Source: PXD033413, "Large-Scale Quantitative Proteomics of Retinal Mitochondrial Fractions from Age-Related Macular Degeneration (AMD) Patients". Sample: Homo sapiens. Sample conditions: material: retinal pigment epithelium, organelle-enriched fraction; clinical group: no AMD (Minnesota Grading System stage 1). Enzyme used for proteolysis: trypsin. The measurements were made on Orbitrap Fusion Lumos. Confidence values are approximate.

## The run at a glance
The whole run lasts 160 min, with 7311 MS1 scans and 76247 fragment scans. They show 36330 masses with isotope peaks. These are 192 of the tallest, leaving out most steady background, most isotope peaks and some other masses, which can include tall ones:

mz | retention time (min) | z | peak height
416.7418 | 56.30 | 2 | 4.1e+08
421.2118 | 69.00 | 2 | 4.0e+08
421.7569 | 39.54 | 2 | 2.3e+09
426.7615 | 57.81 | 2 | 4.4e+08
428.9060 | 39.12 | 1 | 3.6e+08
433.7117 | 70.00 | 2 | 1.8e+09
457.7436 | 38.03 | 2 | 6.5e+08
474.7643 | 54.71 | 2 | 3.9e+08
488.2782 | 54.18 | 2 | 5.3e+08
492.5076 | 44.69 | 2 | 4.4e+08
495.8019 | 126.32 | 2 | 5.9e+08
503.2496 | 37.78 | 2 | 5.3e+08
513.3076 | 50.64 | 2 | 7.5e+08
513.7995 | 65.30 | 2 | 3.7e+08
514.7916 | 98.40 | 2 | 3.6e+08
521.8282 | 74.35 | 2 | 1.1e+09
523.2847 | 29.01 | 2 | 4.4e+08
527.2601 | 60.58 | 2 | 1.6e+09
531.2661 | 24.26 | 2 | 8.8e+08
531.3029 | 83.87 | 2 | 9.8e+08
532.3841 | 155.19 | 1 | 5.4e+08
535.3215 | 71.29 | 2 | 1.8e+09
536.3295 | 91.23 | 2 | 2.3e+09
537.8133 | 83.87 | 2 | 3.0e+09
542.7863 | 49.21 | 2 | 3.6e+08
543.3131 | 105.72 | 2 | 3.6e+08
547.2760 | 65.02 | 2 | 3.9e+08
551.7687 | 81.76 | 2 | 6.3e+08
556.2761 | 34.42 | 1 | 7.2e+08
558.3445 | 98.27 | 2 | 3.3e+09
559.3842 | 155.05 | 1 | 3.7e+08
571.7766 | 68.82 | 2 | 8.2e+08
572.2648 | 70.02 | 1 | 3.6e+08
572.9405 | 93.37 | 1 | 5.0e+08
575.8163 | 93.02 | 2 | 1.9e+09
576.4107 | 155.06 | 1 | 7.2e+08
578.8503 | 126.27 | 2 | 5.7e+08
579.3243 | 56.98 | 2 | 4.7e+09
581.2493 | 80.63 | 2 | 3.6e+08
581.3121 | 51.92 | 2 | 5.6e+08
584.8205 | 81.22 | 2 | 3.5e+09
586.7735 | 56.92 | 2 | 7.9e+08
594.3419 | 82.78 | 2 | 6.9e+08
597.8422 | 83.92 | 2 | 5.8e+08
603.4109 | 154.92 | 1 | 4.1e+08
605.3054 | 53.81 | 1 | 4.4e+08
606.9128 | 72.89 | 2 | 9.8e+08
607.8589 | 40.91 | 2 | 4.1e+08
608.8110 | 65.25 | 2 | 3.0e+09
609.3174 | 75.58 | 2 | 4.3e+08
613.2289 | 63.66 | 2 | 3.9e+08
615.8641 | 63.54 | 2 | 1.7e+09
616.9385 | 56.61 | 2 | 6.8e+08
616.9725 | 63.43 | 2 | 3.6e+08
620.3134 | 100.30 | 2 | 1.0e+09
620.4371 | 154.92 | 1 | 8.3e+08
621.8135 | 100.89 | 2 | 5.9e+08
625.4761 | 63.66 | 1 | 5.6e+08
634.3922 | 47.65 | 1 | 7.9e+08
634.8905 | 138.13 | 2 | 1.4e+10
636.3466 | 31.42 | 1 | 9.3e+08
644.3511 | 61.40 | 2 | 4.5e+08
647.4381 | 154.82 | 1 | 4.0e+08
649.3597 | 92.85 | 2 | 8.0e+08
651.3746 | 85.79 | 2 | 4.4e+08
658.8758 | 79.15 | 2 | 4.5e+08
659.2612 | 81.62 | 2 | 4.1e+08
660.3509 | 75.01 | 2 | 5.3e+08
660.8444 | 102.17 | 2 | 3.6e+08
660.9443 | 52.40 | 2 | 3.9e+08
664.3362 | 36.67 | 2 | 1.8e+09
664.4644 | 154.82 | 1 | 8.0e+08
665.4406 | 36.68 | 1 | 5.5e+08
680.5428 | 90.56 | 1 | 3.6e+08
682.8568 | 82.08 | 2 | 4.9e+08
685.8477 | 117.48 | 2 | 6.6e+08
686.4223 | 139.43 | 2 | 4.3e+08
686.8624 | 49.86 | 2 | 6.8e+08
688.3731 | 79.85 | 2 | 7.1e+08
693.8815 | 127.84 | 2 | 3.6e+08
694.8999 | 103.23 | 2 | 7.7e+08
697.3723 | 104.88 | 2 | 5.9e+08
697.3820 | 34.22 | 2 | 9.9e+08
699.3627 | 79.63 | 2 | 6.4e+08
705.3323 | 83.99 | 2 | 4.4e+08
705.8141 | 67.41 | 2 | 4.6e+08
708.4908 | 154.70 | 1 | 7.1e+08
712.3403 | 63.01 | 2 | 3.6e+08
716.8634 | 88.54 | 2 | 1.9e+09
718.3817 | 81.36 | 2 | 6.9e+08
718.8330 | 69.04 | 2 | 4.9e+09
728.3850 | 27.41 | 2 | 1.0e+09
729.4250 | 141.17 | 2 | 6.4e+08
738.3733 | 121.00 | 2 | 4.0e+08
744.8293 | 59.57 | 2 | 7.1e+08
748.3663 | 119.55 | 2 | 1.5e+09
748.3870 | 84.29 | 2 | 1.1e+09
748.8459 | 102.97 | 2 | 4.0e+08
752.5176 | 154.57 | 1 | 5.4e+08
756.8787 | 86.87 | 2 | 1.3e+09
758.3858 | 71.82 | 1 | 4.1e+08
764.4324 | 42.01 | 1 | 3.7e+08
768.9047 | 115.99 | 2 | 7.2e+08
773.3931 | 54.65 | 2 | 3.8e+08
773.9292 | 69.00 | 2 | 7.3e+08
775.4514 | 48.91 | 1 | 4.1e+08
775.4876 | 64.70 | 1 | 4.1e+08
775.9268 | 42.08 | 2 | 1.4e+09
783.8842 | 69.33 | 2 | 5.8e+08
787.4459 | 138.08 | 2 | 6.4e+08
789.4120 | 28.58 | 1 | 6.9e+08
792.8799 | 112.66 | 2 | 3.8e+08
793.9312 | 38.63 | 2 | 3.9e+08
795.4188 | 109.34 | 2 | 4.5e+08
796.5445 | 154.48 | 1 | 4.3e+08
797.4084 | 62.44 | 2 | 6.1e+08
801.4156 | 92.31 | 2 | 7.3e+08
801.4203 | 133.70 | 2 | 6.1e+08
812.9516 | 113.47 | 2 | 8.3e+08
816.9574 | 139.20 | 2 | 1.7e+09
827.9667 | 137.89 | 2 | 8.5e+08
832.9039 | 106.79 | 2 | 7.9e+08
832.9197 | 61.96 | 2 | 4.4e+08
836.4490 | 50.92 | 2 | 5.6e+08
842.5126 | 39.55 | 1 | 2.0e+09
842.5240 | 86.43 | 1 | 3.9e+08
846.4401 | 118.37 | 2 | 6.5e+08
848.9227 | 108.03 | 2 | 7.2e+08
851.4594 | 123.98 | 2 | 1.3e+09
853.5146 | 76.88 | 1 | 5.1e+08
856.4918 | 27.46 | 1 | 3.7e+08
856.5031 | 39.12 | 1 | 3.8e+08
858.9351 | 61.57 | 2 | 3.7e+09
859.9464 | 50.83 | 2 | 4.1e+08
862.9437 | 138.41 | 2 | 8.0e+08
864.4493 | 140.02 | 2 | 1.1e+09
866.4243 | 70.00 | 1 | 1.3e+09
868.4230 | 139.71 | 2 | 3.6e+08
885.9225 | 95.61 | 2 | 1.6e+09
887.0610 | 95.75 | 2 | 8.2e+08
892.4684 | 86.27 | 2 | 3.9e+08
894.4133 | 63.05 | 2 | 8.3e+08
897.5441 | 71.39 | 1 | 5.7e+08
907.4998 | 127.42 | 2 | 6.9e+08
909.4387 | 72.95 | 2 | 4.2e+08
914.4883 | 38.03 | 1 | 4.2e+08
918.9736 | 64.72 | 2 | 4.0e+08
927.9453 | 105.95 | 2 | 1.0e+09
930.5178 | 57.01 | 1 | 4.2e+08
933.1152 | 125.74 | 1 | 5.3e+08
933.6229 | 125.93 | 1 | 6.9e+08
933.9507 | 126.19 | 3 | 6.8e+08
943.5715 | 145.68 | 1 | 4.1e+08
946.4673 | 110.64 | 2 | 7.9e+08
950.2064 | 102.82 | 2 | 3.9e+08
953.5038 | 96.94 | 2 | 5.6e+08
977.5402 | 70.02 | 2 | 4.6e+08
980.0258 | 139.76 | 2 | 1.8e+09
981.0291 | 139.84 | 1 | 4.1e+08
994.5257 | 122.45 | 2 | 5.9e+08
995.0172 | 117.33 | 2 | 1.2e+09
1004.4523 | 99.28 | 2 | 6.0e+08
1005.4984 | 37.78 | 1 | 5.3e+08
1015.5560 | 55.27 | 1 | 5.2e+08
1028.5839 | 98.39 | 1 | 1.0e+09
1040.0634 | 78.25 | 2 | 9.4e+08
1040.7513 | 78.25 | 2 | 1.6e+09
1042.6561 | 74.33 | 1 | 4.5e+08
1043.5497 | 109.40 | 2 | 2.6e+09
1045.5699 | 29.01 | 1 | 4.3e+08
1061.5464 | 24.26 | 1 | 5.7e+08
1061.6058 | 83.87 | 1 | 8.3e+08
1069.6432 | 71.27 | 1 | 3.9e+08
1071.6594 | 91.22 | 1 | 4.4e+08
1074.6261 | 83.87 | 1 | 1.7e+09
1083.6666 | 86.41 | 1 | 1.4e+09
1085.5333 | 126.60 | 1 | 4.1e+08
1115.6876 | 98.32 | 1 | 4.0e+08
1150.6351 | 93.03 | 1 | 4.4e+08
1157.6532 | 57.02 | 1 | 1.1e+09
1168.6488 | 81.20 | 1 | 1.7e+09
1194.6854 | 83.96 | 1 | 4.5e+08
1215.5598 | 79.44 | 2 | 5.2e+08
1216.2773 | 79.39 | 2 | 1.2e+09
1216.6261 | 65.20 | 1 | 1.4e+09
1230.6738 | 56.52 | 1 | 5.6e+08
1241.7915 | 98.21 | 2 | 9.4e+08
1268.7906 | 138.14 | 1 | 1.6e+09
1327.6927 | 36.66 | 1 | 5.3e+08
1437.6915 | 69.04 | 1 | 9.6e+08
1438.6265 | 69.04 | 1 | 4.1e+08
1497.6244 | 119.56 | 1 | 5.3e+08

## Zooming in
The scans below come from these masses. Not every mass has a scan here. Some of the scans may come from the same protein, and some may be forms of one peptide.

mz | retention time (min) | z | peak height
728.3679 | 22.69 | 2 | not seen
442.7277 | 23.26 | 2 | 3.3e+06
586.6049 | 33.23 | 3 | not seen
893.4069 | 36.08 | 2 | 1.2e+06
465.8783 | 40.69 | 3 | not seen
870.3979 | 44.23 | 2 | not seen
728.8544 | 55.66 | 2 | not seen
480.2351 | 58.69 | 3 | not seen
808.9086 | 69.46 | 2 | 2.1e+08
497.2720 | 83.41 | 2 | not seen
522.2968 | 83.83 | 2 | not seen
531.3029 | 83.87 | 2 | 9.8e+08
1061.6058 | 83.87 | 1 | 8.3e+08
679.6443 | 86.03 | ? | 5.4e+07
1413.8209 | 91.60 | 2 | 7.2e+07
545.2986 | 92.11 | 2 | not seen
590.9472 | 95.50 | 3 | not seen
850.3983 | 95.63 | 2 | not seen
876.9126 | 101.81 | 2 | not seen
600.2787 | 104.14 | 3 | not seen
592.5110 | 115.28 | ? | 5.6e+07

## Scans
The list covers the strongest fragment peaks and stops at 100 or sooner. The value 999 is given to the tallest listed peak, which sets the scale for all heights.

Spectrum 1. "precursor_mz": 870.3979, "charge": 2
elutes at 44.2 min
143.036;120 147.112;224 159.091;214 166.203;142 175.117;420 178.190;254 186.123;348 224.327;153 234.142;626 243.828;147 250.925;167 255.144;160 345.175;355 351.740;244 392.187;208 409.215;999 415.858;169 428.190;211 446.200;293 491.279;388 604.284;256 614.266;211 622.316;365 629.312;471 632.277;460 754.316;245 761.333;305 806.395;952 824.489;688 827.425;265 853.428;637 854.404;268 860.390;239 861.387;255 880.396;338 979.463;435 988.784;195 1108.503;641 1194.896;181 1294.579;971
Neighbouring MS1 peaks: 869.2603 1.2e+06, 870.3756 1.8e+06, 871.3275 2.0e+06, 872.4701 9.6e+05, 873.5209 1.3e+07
Top hit: YD[Dehydrated]GKWEVEEMKESK
Match confidence: fairly high
Also possible: -
Fragment matches:
1294.579,y10
1108.503,y9
234.142,y2
632.277,b5
979.463,y8
491.279,y4
622.316,y5
345.175,y3-H2O
186.123,internal GK
880.396,y7
761.333,b6
446.200,b4
604.284,a5
861.387,precursor-H2O(2+)
860.390,b7
147.112,y1
159.091,imm(W)
428.190,b4-H2O
614.266,b5-H2O

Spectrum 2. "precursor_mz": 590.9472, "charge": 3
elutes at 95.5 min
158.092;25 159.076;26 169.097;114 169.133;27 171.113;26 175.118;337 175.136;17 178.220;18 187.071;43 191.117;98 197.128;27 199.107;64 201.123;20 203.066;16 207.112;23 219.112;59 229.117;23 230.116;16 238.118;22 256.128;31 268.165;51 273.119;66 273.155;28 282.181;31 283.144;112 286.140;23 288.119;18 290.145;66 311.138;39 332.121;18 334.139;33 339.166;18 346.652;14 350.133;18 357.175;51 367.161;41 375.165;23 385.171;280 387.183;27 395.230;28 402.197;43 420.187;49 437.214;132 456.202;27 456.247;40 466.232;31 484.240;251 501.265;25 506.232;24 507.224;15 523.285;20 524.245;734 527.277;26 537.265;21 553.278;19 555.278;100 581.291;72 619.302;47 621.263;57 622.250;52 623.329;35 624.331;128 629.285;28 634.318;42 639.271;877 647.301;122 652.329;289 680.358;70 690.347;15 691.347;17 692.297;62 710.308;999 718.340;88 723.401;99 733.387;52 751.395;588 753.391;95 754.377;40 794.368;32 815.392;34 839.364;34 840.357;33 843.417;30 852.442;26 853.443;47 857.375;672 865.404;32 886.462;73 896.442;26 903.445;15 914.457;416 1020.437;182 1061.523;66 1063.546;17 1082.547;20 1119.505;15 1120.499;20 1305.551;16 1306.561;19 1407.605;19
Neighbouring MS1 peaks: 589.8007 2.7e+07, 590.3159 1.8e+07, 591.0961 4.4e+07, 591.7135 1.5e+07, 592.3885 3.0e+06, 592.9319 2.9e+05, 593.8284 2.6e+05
Top hit: APVPTGEVYFADSFDR
Match confidence: high
Also possible: -
Fragment matches:
710.308,y6
639.271,y5
524.245,y4
857.375,y7
751.395,b8
914.457,b9
175.118,y1
652.329,b7
385.171,internal PTGE
484.240,internal PTGEV
1020.437,y8
437.214,y3
624.331,a7
647.301,internal PTGEVY
169.097,b2
723.401,a8
886.462,a9
581.291,internal PVPTGE
1061.523,b10
290.145,y2
273.119,y2-NH3
199.107,internal PT
692.297,y6-H2O
219.112,y3(2+)
621.263,y5-H2O
733.387,b8-H2O
622.250,y5-NH3
268.165,b3
420.187,y3-NH3
187.071,internal GE
634.318,b7-H2O
311.138,y5-H2O(2+)
839.364,y7-H2O
334.139,internal FAD
840.357,y7-NH3
256.128,internal PTG
395.230,internal PVPT
387.183,internal TGEV
197.128,internal PV
169.133,internal PV-CO
159.076,internal TG
896.442,b9-H2O
171.113,internal PT-CO
158.092,y1-NH3
506.232,y4-H2O
229.117,internal EV
286.140,internal GEV
238.118,internal PTG-H2O
201.123,internal EV-CO
523.285,b6
288.119,internal TGE
350.133,internal DSF
332.121,internal DSF-H2O
203.066,internal DS
1119.505,y9
346.652,y6-H2O(2+)

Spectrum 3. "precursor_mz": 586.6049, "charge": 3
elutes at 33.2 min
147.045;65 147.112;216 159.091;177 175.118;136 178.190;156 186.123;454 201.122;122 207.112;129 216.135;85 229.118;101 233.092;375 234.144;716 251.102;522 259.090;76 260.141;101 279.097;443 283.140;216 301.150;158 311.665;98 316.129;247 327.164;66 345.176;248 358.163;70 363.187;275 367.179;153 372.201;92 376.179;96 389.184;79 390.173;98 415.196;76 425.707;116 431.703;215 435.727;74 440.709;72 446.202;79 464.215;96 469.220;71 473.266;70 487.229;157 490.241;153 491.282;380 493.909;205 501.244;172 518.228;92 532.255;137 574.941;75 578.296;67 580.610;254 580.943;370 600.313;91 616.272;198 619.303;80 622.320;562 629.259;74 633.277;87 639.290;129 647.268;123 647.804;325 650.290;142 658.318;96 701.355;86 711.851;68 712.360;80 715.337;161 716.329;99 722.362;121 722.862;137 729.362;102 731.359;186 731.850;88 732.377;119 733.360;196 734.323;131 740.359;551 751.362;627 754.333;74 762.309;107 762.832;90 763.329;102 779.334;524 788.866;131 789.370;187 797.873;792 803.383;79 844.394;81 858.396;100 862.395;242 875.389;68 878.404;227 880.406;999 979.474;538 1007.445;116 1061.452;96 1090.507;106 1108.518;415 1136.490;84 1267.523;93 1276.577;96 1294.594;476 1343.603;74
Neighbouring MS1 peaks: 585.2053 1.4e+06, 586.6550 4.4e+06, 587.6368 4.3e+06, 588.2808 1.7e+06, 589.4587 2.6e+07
Compared with scan 1, the neutral mass is about 18.01 Da heavier. Recurring here: that scan's y1, y2, y4, y5, y7, y8, y9 and y10. Moved by the same mass: scan 1's b4 to 464.215, b5 to 650.290, b6 to 779.334, b7 to 878.404.
Top hit: YDGKWEVEEMKESK
Match confidence: high
Also possible: -
Fragment matches:
880.406,y7
797.873,y13(2+)
234.144,y2
751.362,y6
622.320,y5
740.359,y12(2+)
979.474,y8
779.334,b6
251.102,a2
1294.594,y10
186.123,internal GK
279.097,b2
1108.518,y9
491.282,y4
647.804,y10(2+)
363.187,y3
345.176,y3-H2O
316.129,internal WE
862.395,y7-H2O
878.404,b7
147.112,y1
431.703,y7-H2O(2+)
493.909,y12(3+)
733.360,y6-H2O
789.370,y13-H2O(2+) 13C
731.359,y12-H2O(2+)
159.091,imm(W)
501.244,internal GKWE
301.150,internal DGK
487.229,internal DGKW
490.241,y8(2+)
367.179,y6-H2O(2+)
650.290,b5
532.255,y13(3+)
788.866,y13-H2O(2+)
639.290,y10-NH3(2+)
201.122,internal EV-CO
1007.445,b8
762.309,b6-NH3
1090.507,y9-H2O
763.329,b12(2+) 13C
260.141,internal MK
229.118,internal EV
311.665,y5(2+)
390.173,b6(2+)
464.215,b4
1276.577,y10-H2O
1267.523,b10
372.201,internal GKW
518.228,internal EEMK
762.832,b12(2+)
731.850,y12-NH3(2+)
216.135,y2-H2O
1136.490,b9
389.184,internal EMK
446.202,b4-H2O
259.090,internal EE
415.196,internal WEV
440.709,y7(2+)
473.266,y4-H2O
711.851,y11(2+)

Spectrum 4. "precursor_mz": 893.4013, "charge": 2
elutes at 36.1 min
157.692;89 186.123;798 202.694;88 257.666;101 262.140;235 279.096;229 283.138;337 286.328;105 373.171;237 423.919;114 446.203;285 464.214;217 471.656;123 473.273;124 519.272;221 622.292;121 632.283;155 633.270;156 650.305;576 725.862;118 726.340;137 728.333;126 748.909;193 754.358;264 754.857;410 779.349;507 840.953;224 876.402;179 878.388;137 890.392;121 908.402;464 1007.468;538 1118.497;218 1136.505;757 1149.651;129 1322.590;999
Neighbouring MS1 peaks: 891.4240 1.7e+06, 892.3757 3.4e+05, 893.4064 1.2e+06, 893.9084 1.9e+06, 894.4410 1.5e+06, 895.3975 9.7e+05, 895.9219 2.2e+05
Relative to scan 3, the neutral mass is about 28.00 Da heavier. Recurring here: scan 3's b2, b4, b5, b6, b7 and b9. Shifted by that mass: that scan's y2 to 262.140, y4 to 519.272, y7 to 908.402, y8 to 1007.468, y10 to 1322.590.
Top hit: YDGKWEVEEMKES[Formyl]K
Match confidence: fairly high
Also possible: -
Fragment matches:
1322.590,y10
186.123,internal GK
1136.505,b9
650.305,b5
1007.468,y8
779.349,b6
908.402,y7
754.857,y12(2+) 13C
446.203,b4-H2O
754.358,y12(2+)
373.171,y3-H2O
262.140,y2
279.096,b2
519.272,y4
1118.497,b9-H2O
464.214,b4
633.270,b5-NH3
632.283,b5-H2O
878.388,b7
890.392,y7-H2O
725.862,y11(2+)

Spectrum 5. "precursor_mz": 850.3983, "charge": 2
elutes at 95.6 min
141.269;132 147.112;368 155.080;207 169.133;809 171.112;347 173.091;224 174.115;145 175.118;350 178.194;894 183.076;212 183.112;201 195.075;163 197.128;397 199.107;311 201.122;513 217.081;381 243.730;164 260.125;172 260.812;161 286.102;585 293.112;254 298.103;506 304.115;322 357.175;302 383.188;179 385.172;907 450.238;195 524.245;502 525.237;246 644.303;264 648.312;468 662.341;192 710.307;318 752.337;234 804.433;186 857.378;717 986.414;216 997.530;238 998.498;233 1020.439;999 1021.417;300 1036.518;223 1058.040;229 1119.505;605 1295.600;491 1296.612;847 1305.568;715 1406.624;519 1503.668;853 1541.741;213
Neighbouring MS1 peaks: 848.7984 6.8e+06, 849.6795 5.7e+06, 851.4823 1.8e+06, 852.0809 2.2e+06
Relative to scan 2, the neutral mass is about 71.04 Da lighter. Recurring here: that scan's y1, y4, y6, y7, y8 and y9. Moved by the same mass: scan 2's b3 to 197.128 (b2 here).
Top hit: PVPTGEVYFADSFDR
Match confidence: high
Also possible: -
Fragment matches:
1020.439,y8
385.172,internal PTGE
1503.668,y13
169.133,a2
857.378,y7
1305.568,y11
1119.505,y9
1406.624,y12
524.245,y4
197.128,b2
175.118,y1
710.307,y6
752.337,y13(2+)

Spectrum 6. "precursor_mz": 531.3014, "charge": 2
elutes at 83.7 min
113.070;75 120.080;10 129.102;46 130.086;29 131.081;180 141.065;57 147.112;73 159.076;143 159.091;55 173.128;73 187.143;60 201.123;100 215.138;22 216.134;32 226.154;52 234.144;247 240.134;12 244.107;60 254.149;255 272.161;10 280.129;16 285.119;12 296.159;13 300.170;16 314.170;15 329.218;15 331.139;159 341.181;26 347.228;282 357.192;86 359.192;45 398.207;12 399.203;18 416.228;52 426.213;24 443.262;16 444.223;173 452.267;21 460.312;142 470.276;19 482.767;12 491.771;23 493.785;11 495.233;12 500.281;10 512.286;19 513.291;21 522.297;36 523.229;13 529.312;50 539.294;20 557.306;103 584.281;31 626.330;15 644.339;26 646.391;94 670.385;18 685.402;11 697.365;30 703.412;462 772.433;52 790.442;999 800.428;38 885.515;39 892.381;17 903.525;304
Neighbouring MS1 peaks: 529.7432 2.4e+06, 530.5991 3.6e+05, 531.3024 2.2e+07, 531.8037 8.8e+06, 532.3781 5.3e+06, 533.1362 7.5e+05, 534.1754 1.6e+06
Top hit: GTLSGWILSK
Match confidence: high
Also possible: -
Fragment matches:
790.442,y7
703.412,y6
903.525,y8
347.228,y3
254.149,b3-H2O
234.144,y2
131.081,a2
444.223,internal LSGW
331.139,internal SGW
159.076,b2
460.312,y4
201.123,internal LS
646.391,y5
357.192,internal GWI
147.112,y1
173.128,internal LS-CO
244.107,internal GW
187.143,internal TL-CO
141.065,b2-H2O
159.091,imm(W)
772.433,y7-H2O
129.102,y1-H2O
359.192,b4
885.515,y8-H2O
522.297,precursor-H2O(2+)
216.134,y2-H2O
584.281,b6-H2O
697.365,b7-H2O
130.086,y1-NH3
341.181,b4-H2O
215.138,internal TL
452.267,y8(2+)
470.276,internal GWIL
300.170,internal WI
443.262,y8-H2O(2+)
329.218,y3-H2O
493.785,y9-H2O(2+)
685.402,y6-H2O
500.281,internal WILS
272.161,b3

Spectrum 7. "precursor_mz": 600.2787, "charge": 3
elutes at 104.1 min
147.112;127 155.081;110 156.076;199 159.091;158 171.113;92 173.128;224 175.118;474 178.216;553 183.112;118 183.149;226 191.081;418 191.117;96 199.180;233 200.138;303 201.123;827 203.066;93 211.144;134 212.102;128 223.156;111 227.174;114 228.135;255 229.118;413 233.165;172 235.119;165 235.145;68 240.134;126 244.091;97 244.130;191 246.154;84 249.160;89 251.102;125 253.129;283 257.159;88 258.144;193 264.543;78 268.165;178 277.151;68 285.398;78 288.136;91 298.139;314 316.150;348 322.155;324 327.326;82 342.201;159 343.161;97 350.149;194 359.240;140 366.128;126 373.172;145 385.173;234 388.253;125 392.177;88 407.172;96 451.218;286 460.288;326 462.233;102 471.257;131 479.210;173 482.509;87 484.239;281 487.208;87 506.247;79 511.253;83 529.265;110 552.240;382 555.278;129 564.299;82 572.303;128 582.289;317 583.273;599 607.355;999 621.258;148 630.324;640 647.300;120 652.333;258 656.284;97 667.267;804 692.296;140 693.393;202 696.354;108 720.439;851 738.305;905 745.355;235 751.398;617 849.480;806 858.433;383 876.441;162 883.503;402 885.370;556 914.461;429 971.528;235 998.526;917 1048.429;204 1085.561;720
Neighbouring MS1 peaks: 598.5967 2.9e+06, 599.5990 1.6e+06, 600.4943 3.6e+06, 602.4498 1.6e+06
Relative to scan 2, the neutral mass is about 27.99 Da heavier. Recurring here: scan 2's b3, b7, b8, b9 and y1. Moved by the same mass: scan 2's y4 to 552.240, y5 to 667.267, y6 to 738.305, y7 to 885.370, y8 to 1048.429.
Top hit: APVPTGEVYFADS[Formyl]FDR
Match confidence: fairly high
Also possible: -
Fragment matches:
738.305,y6
667.267,y5
751.398,b8
885.370,y7
175.118,y1
914.461,b9
552.240,y4
652.333,b7
1048.429,y8
268.165,b3

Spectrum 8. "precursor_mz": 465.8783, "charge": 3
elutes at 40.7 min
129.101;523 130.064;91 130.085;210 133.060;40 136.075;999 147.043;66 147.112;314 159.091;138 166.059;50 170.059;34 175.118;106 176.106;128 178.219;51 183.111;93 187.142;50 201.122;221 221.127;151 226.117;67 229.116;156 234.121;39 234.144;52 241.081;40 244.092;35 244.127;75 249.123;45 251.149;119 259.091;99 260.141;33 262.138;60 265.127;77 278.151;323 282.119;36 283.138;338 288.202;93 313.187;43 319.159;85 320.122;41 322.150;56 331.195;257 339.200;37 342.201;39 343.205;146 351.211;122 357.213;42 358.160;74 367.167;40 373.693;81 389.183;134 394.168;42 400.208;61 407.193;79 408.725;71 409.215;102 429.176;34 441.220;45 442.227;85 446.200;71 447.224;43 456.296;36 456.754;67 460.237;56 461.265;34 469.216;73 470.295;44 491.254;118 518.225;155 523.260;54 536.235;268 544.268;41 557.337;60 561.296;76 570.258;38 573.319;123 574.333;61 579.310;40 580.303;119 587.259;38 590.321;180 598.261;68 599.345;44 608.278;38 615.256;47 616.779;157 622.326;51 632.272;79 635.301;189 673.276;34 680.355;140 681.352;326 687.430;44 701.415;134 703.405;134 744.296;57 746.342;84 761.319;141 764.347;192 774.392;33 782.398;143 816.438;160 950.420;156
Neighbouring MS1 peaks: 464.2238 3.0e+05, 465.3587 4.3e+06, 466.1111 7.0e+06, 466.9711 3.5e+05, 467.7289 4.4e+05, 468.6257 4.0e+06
Relative to scan 1, the neutral mass is about 344.17 Da lighter. Shared peaks include scan 1's b4, b5, b6 and y1. Shifted by that mass: that scan's y5 to 278.151 (y2 here), y7 to 536.235 (y4 here), y8 to 635.301 (y5 here), y9 to 764.347 (y6 here), y10 to 950.420 (y7 here).
Top hit: YD[Dehydrated]GKWEVEEMK
Match confidence: fairly high
Also possible: -
Fragment matches:
136.075,imm(Y)
129.101,y1-H2O
283.138,internal D[Dehydrated]GK
278.151,y2
147.112,y1
536.235,y4
130.085,y1-NH3
764.347,y6
635.301,y5
616.779,y10(2+)
950.420,y7
518.225,y4-H2O
761.319,b6
159.091,imm(W)
389.183,y3-H2O
632.272,b5
407.193,y3
358.160,internal EVE
469.216,internal D[Dehydrated]GKW
446.200,b4
744.296,b6-NH3
615.256,b5-NH3
429.176,b4-NH3
260.141,y2-H2O

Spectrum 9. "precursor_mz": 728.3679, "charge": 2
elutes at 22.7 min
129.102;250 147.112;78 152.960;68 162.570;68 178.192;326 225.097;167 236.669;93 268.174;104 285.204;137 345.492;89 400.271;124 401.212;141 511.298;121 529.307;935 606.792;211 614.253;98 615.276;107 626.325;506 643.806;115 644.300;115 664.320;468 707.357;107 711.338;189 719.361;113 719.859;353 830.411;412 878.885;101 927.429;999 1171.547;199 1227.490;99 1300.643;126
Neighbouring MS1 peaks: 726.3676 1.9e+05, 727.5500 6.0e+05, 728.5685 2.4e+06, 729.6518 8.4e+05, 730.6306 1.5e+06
Top hit: RKPEDWDERPK
Match confidence: high
Also possible: -
Fragment matches:
927.429,b7
529.307,y4
626.325,b5
830.411,y6
719.859,precursor-NH3(2+)
129.102,y1-H2O
606.792,b9(2+)
1171.547,y9
285.204,b2
400.271,y3
511.298,b4
719.361,precursor-H2O(2+)
268.174,b2-NH3
147.112,y1

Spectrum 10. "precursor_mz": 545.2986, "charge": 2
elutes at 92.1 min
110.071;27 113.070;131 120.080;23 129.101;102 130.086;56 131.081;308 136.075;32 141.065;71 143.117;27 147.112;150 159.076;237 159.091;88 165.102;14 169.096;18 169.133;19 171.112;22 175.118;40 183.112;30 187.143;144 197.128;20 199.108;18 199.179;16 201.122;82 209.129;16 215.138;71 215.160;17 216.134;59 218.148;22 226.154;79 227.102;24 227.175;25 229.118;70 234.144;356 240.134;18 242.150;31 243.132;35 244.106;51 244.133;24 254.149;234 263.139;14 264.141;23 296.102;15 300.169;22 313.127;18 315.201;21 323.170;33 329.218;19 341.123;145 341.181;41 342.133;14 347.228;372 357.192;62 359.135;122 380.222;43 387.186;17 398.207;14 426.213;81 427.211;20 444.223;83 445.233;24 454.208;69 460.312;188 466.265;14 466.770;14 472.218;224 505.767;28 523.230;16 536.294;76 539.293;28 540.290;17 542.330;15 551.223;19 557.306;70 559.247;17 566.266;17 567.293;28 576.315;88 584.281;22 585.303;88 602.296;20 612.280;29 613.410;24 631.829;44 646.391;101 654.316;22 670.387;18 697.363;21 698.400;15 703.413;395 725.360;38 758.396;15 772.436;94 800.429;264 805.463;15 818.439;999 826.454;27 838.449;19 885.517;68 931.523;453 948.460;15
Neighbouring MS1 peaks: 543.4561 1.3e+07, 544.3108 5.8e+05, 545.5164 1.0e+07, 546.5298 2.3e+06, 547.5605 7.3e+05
Against scan 6, this peptide measures about 27.99 Da heavier. Shared peaks include that scan's b2, y1, y2, y3, y4, y5 and y6. Shifted by that mass, divided by the ion's charge: that scan's b4 to 387.186, y7 to 818.439, y8 to 931.523, y8(2+) to 466.265.
Top hit: GTLS[Formyl]GWILSK
Match confidence: fairly high
Also possible: -
Fragment matches:
818.439,y7
931.523,y8
703.413,y6
347.228,y3
234.144,y2
131.081,a2
800.429,y7-H2O
159.076,b2
254.149,b3-H2O
472.218,internal LS[Formyl]GW
460.312,y4
147.112,y1
341.123,internal S[Formyl]GW-H2O
187.143,internal TL-CO
359.135,internal S[Formyl]GW
129.101,y1-H2O
646.391,y5
159.091,imm(W)
201.122,internal LS
536.294,precursor-H2O(2+)
215.138,internal TL
141.065,b2-H2O
229.118,internal LS[Formyl]
357.192,internal GWI
216.134,y2-H2O
130.086,y1-NH3
244.106,internal GW
725.360,b7-H2O
183.112,internal LS-H2O
612.280,b6-H2O
227.175,internal IL
300.169,internal WI
197.128,internal TL-H2O
329.218,y3-H2O
838.449,b8-H2O
387.186,b4
199.179,internal IL-CO
466.770,y8(2+) 13C
466.265,y8(2+)

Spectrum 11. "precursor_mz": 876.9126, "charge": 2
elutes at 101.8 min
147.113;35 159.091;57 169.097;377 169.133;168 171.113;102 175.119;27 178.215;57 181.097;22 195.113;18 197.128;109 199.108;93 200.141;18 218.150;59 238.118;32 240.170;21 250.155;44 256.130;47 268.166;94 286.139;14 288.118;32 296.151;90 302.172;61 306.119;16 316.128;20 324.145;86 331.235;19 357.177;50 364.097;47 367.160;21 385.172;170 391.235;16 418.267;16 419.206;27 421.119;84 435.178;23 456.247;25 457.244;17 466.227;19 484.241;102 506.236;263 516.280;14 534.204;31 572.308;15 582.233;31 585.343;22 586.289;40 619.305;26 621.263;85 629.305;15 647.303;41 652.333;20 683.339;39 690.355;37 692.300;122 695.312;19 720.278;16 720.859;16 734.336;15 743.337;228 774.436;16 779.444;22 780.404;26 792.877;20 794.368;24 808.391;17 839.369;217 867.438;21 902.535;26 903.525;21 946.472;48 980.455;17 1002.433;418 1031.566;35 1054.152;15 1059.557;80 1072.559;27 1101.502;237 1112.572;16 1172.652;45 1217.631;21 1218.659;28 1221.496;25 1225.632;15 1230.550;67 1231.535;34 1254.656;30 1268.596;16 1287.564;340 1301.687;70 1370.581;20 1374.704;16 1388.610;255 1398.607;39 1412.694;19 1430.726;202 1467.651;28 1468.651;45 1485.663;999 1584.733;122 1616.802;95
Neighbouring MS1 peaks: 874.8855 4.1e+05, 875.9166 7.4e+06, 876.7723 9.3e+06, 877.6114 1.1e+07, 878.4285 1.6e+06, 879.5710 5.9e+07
Relative to scan 2, this peptide measures about 18.01 Da lighter. The peaks in common include scan 2's b2, b3, b7 and y1. Shifted by that mass: scan 2's y3 to 419.206, y4 to 506.236, y5 to 621.263, y6 to 692.300, y7 to 839.369.
Top hit: APVPTGEVYFADSFD[Dehydrated]R
Match confidence: fairly high
Also possible: -
Fragment matches:
1485.663,y13
1002.433,y8
169.097,b2
1287.564,y11
506.236,y4
1388.610,y12
1101.502,y9
743.337,y13(2+)
839.369,y7
385.172,internal PTGE
169.133,internal PV-CO
692.300,y6
1584.733,y14
197.128,internal PV
484.241,internal PTGEV
171.113,internal PT-CO
268.166,b3
199.108,internal PT
621.263,y5
1230.550,y10
256.130,internal PTG
1468.651,y13-NH3
250.155,b3-H2O
647.303,internal PTGEVY
288.118,internal TGE
238.118,internal PTG-H2O
1467.651,y13-H2O
175.119,y1
419.206,y3
181.097,internal PT-H2O
240.170,a3
652.333,b7
792.877,y14(2+)
734.336,y13-H2O(2+)
286.139,internal GEV

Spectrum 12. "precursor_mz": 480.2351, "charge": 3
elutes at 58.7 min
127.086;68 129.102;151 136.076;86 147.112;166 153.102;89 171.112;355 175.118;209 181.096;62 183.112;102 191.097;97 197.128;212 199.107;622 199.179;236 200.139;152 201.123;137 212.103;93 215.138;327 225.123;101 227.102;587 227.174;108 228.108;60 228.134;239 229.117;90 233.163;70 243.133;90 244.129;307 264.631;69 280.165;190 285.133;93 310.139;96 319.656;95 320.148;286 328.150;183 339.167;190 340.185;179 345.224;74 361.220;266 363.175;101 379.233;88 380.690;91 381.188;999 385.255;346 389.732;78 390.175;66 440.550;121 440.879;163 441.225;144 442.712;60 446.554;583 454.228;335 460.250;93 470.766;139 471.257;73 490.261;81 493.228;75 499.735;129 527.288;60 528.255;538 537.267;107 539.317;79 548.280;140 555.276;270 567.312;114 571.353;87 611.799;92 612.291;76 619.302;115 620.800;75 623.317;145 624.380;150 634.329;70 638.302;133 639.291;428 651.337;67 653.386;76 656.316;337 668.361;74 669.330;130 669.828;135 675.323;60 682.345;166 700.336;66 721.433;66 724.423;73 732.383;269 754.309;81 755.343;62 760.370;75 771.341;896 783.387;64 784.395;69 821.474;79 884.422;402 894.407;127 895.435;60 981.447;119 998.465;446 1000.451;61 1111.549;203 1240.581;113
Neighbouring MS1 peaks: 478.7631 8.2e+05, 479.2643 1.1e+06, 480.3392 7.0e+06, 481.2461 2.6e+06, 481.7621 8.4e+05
Top hit: TPELNLDQFHD[Dehydrated]K
Match confidence: fairly high
Also possible: -
Fragment matches:
381.188,y3
771.341,y6
199.107,b2
227.102,y2-NH3
446.554,y11(3+)
528.255,y4
998.465,y8
639.291,y5-NH3
884.422,y7
171.112,a2
656.316,y5
454.228,internal PELN
215.138,internal EL-CO
244.129,y2
320.148,y5-NH3(2+)
555.276,b5
228.134,internal LN
1111.549,y9
328.150,b3
340.185,internal PEL
147.112,y1
200.139,internal LN-CO
129.102,y1-H2O
201.123,internal LD-CO
669.828,y11(2+) 13C
638.302,y5-H2O
669.330,y11(2+)
499.735,y8(2+)
981.447,y8-NH3
567.312,internal PELNL
1240.581,y10
537.267,b5-H2O
363.175,y3-H2O
225.123,internal EL-H2O
191.097,y3(2+)
310.139,b3-H2O
319.656,y5-H2O(2+)
285.133,internal FH
611.799,y10-H2O(2+)
243.133,internal EL
229.117,internal LD
754.309,y6-NH3
612.291,y10-NH3(2+)
620.800,y10(2+)
668.361,b6
264.631,y4(2+)
651.337,b6-NH3
783.387,b7
181.096,b2-H2O
442.712,y7(2+)

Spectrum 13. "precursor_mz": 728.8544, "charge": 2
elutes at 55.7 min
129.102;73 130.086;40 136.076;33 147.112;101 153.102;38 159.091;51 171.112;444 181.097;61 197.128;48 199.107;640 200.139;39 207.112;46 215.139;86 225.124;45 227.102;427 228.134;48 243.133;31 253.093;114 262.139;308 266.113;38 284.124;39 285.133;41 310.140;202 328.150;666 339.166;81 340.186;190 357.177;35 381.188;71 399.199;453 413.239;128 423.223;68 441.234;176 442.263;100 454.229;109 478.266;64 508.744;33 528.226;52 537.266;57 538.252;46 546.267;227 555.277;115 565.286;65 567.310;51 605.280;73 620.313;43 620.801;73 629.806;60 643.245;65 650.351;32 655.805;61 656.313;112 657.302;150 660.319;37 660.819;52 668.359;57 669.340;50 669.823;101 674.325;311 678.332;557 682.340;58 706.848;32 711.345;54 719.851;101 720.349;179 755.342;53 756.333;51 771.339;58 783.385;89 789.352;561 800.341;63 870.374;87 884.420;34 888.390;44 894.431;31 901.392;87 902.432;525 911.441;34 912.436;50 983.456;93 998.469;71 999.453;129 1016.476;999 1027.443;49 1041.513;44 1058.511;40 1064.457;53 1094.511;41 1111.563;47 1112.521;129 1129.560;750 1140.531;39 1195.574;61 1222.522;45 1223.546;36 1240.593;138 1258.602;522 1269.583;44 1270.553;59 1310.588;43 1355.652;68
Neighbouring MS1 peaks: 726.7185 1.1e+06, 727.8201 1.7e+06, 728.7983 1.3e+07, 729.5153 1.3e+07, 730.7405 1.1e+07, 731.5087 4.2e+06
Compared with scan 12, this peptide measures about 18.01 Da heavier. The peaks in common include that scan's b2, b3, b5, b6, b7 and y1. Moved by the same mass: scan 12's y2 to 262.139, y3 to 399.199, y4 to 546.267, y5 to 674.325, y6 to 789.352.
Top hit: TPELNLDQFHDK
Match confidence: high
Also possible: -
Fragment matches:
1016.476,y8
1129.560,y9
328.150,b3
199.107,b2
789.352,y6
678.332,y11(2+)
902.432,y7
1258.602,y10
399.199,y3
171.112,a2
227.102,internal PE
674.325,y5
262.139,y2
546.267,y4
310.140,b3-H2O
340.186,internal PEL
720.349,precursor-NH3(2+)
441.234,b4
657.302,y5-NH3
1240.593,y10-H2O
999.453,y8-NH3
413.239,a4
555.277,b5
253.093,internal HD
656.313,y5-H2O
454.229,internal PELN
719.851,precursor-H2O(2+)
669.823,y11-NH3(2+)
147.112,y1
783.385,b7
215.139,internal EL-CO
339.166,internal ELN-H2O
129.102,y1-H2O
620.801,y10-H2O(2+)
381.188,y3-H2O
998.469,y8-H2O
423.223,b4-H2O
1355.652,y11
565.286,y9(2+)
1195.574,b10
181.097,b2-H2O
655.805,b11(2+)
629.806,y10(2+)
771.339,y6-H2O
682.340,internal PELNLD
668.359,b6
537.266,b5-H2O
567.310,internal PELNL
228.134,internal LN
538.252,b5-NH3
225.124,internal EL-H2O
1310.588,b11
285.133,internal FH
130.086,y1-NH3
1058.511,b9
200.139,internal LN-CO
357.177,internal ELN
911.441,b8
884.420,y7-H2O
508.744,y8(2+)
650.351,b6-H2O
243.133,internal EL

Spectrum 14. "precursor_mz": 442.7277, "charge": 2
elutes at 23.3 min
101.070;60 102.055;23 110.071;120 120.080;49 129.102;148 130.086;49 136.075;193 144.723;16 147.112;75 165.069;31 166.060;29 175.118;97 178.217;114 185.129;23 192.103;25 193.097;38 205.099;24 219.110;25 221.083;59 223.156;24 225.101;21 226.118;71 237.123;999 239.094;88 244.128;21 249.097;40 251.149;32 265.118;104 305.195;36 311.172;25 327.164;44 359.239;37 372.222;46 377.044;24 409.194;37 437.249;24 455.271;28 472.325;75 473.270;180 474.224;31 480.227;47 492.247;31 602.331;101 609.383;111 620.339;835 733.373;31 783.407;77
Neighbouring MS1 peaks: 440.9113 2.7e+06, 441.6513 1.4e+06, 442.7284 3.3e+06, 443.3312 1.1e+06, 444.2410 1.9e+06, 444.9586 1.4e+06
Top hit: TYFTD[Dehydrated]KK
Match confidence: medium
Also possible: -
Fragment matches:
237.123,a2
620.339,y5
136.075,imm(Y)
473.270,y4
129.102,y1-H2O
265.118,b2
602.331,y5-H2O
783.407,y6
147.112,y1
226.118,internal D[Dehydrated]K
130.086,y1-NH3
120.080,imm(F)
372.222,y3
327.164,internal TD[Dehydrated]K

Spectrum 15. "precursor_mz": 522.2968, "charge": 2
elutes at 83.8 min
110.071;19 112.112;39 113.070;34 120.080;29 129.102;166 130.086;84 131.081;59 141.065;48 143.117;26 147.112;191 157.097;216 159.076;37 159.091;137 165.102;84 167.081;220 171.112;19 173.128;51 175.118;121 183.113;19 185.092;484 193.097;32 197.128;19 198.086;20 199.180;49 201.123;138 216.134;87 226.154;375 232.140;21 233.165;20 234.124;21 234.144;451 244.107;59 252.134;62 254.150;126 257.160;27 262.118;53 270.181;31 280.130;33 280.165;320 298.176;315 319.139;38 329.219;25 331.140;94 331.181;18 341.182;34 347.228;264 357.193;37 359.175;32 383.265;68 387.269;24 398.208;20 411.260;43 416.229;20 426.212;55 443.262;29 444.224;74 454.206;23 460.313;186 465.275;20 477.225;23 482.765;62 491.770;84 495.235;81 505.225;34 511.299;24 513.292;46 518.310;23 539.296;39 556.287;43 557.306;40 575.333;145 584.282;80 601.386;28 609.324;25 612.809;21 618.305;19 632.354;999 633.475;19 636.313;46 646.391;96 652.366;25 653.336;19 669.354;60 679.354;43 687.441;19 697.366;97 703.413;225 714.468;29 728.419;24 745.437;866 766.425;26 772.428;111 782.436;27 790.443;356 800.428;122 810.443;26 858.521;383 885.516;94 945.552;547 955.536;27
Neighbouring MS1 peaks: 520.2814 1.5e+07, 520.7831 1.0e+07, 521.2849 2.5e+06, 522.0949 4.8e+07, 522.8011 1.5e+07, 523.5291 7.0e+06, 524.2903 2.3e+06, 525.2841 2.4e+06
Top hit: GT[Dehydrated]LSGWILSK
Match confidence: low
Also possible: -
Fragment matches:
234.144,y2
226.154,a3
790.443,y7
347.228,y3
703.413,y6
147.112,y1
460.313,y4
129.102,y1-H2O
159.091,imm(W)
254.150,b3
772.428,y7-H2O
697.366,b7
646.391,y5
331.140,internal SGW
885.516,y8-H2O
216.134,y2-H2O
130.086,y1-NH3
584.282,b6
444.224,internal LSGW
141.065,b2
513.292,precursor-H2O(2+)
556.287,a6
679.354,b7-H2O
357.193,internal GWI
341.182,b4
113.070,a2
443.262,y8-H2O(2+)
810.443,b8
329.219,y3-H2O

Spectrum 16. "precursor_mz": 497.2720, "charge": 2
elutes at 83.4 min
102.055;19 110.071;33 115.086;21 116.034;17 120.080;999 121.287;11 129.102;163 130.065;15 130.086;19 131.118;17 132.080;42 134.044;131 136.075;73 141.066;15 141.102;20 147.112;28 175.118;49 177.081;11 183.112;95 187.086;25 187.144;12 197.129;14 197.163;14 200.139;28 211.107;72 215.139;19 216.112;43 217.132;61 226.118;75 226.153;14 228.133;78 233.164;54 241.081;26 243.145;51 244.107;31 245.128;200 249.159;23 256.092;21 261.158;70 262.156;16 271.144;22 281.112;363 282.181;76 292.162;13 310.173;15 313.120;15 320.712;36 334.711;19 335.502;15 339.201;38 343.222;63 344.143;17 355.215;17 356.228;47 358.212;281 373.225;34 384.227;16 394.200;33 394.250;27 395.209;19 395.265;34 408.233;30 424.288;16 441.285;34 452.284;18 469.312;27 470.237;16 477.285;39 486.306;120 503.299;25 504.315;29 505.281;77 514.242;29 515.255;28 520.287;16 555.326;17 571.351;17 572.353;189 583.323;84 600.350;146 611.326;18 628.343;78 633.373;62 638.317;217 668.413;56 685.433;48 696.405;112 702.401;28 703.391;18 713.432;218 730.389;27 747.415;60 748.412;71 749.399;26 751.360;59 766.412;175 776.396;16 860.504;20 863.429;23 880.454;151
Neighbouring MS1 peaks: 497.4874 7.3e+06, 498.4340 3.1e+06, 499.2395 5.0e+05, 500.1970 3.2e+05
Top hit: LNKPFLFD
Match confidence: high
Also possible: -
Fragment matches:
120.080,imm(F)
281.112,y2
358.212,internal PFL
713.432,b6
638.317,y5
245.128,internal PF
572.353,a5
766.412,y6
880.454,y7
600.350,b5
134.044,y1
486.306,internal KPFL
696.405,b6-NH3
583.323,b5-NH3
228.133,b2
505.281,internal PFLF
211.107,b2-NH3
261.158,internal FL
217.132,internal PF-CO
233.164,internal FL-CO
243.145,internal NK
685.433,a6
356.228,b3
339.201,b3-NH3
373.225,internal KPF
394.200,y3
200.139,a2
863.429,y7-NH3
860.504,b7
116.034,y1-H2O
226.153,internal KP
292.162,b5-NH3(2+)

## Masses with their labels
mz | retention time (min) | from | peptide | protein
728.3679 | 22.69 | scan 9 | RKPEDWDERPK | CANX
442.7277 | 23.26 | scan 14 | TYFTD[Dehydrated]KK (uncertain) | CANX, if the peptide is right
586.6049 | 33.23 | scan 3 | YDGKWEVEEMKESK | CANX
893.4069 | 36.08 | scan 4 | YDGKWEVEEMKES[Formyl]K | CANX
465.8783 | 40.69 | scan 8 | YD[Dehydrated]GKWEVEEMK | CANX
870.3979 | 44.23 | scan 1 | YD[Dehydrated]GKWEVEEMKESK | CANX
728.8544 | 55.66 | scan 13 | TPELNLDQFHDK | CANX
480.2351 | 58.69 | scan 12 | TPELNLDQFHD[Dehydrated]K | CANX
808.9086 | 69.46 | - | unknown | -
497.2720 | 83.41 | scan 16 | LNKPFLFD | CANX
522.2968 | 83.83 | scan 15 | GT[Dehydrated]LSGWILSK (only a guess) | CANX, if the peptide is right
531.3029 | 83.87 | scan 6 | GTLSGWILSK | CANX
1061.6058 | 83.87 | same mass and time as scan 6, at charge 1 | GTLSGWILSK | CANX
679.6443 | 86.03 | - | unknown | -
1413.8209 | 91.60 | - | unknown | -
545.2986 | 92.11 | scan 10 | GTLS[Formyl]GWILSK | CANX
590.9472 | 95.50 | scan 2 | APVPTGEVYFADSFDR | CANX
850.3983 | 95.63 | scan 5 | PVPTGEVYFADSFDR | CANX
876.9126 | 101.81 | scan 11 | APVPTGEVYFADSFD[Dehydrated]R | CANX
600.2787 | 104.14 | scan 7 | APVPTGEVYFADS[Formyl]FDR | CANX
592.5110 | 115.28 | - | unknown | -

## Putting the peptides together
- Scans 1, 2, 3, 4, 5, 6, 7, 8, 9, 10, 11, 12, 13 and 16: 8 peptides of Calnexin (CANX, P27824). These scans cover residues 62-87, 100-113, 135-142, 171-182 and 282-292 of its 592 residues. Scans 14 and 15 may belong here too.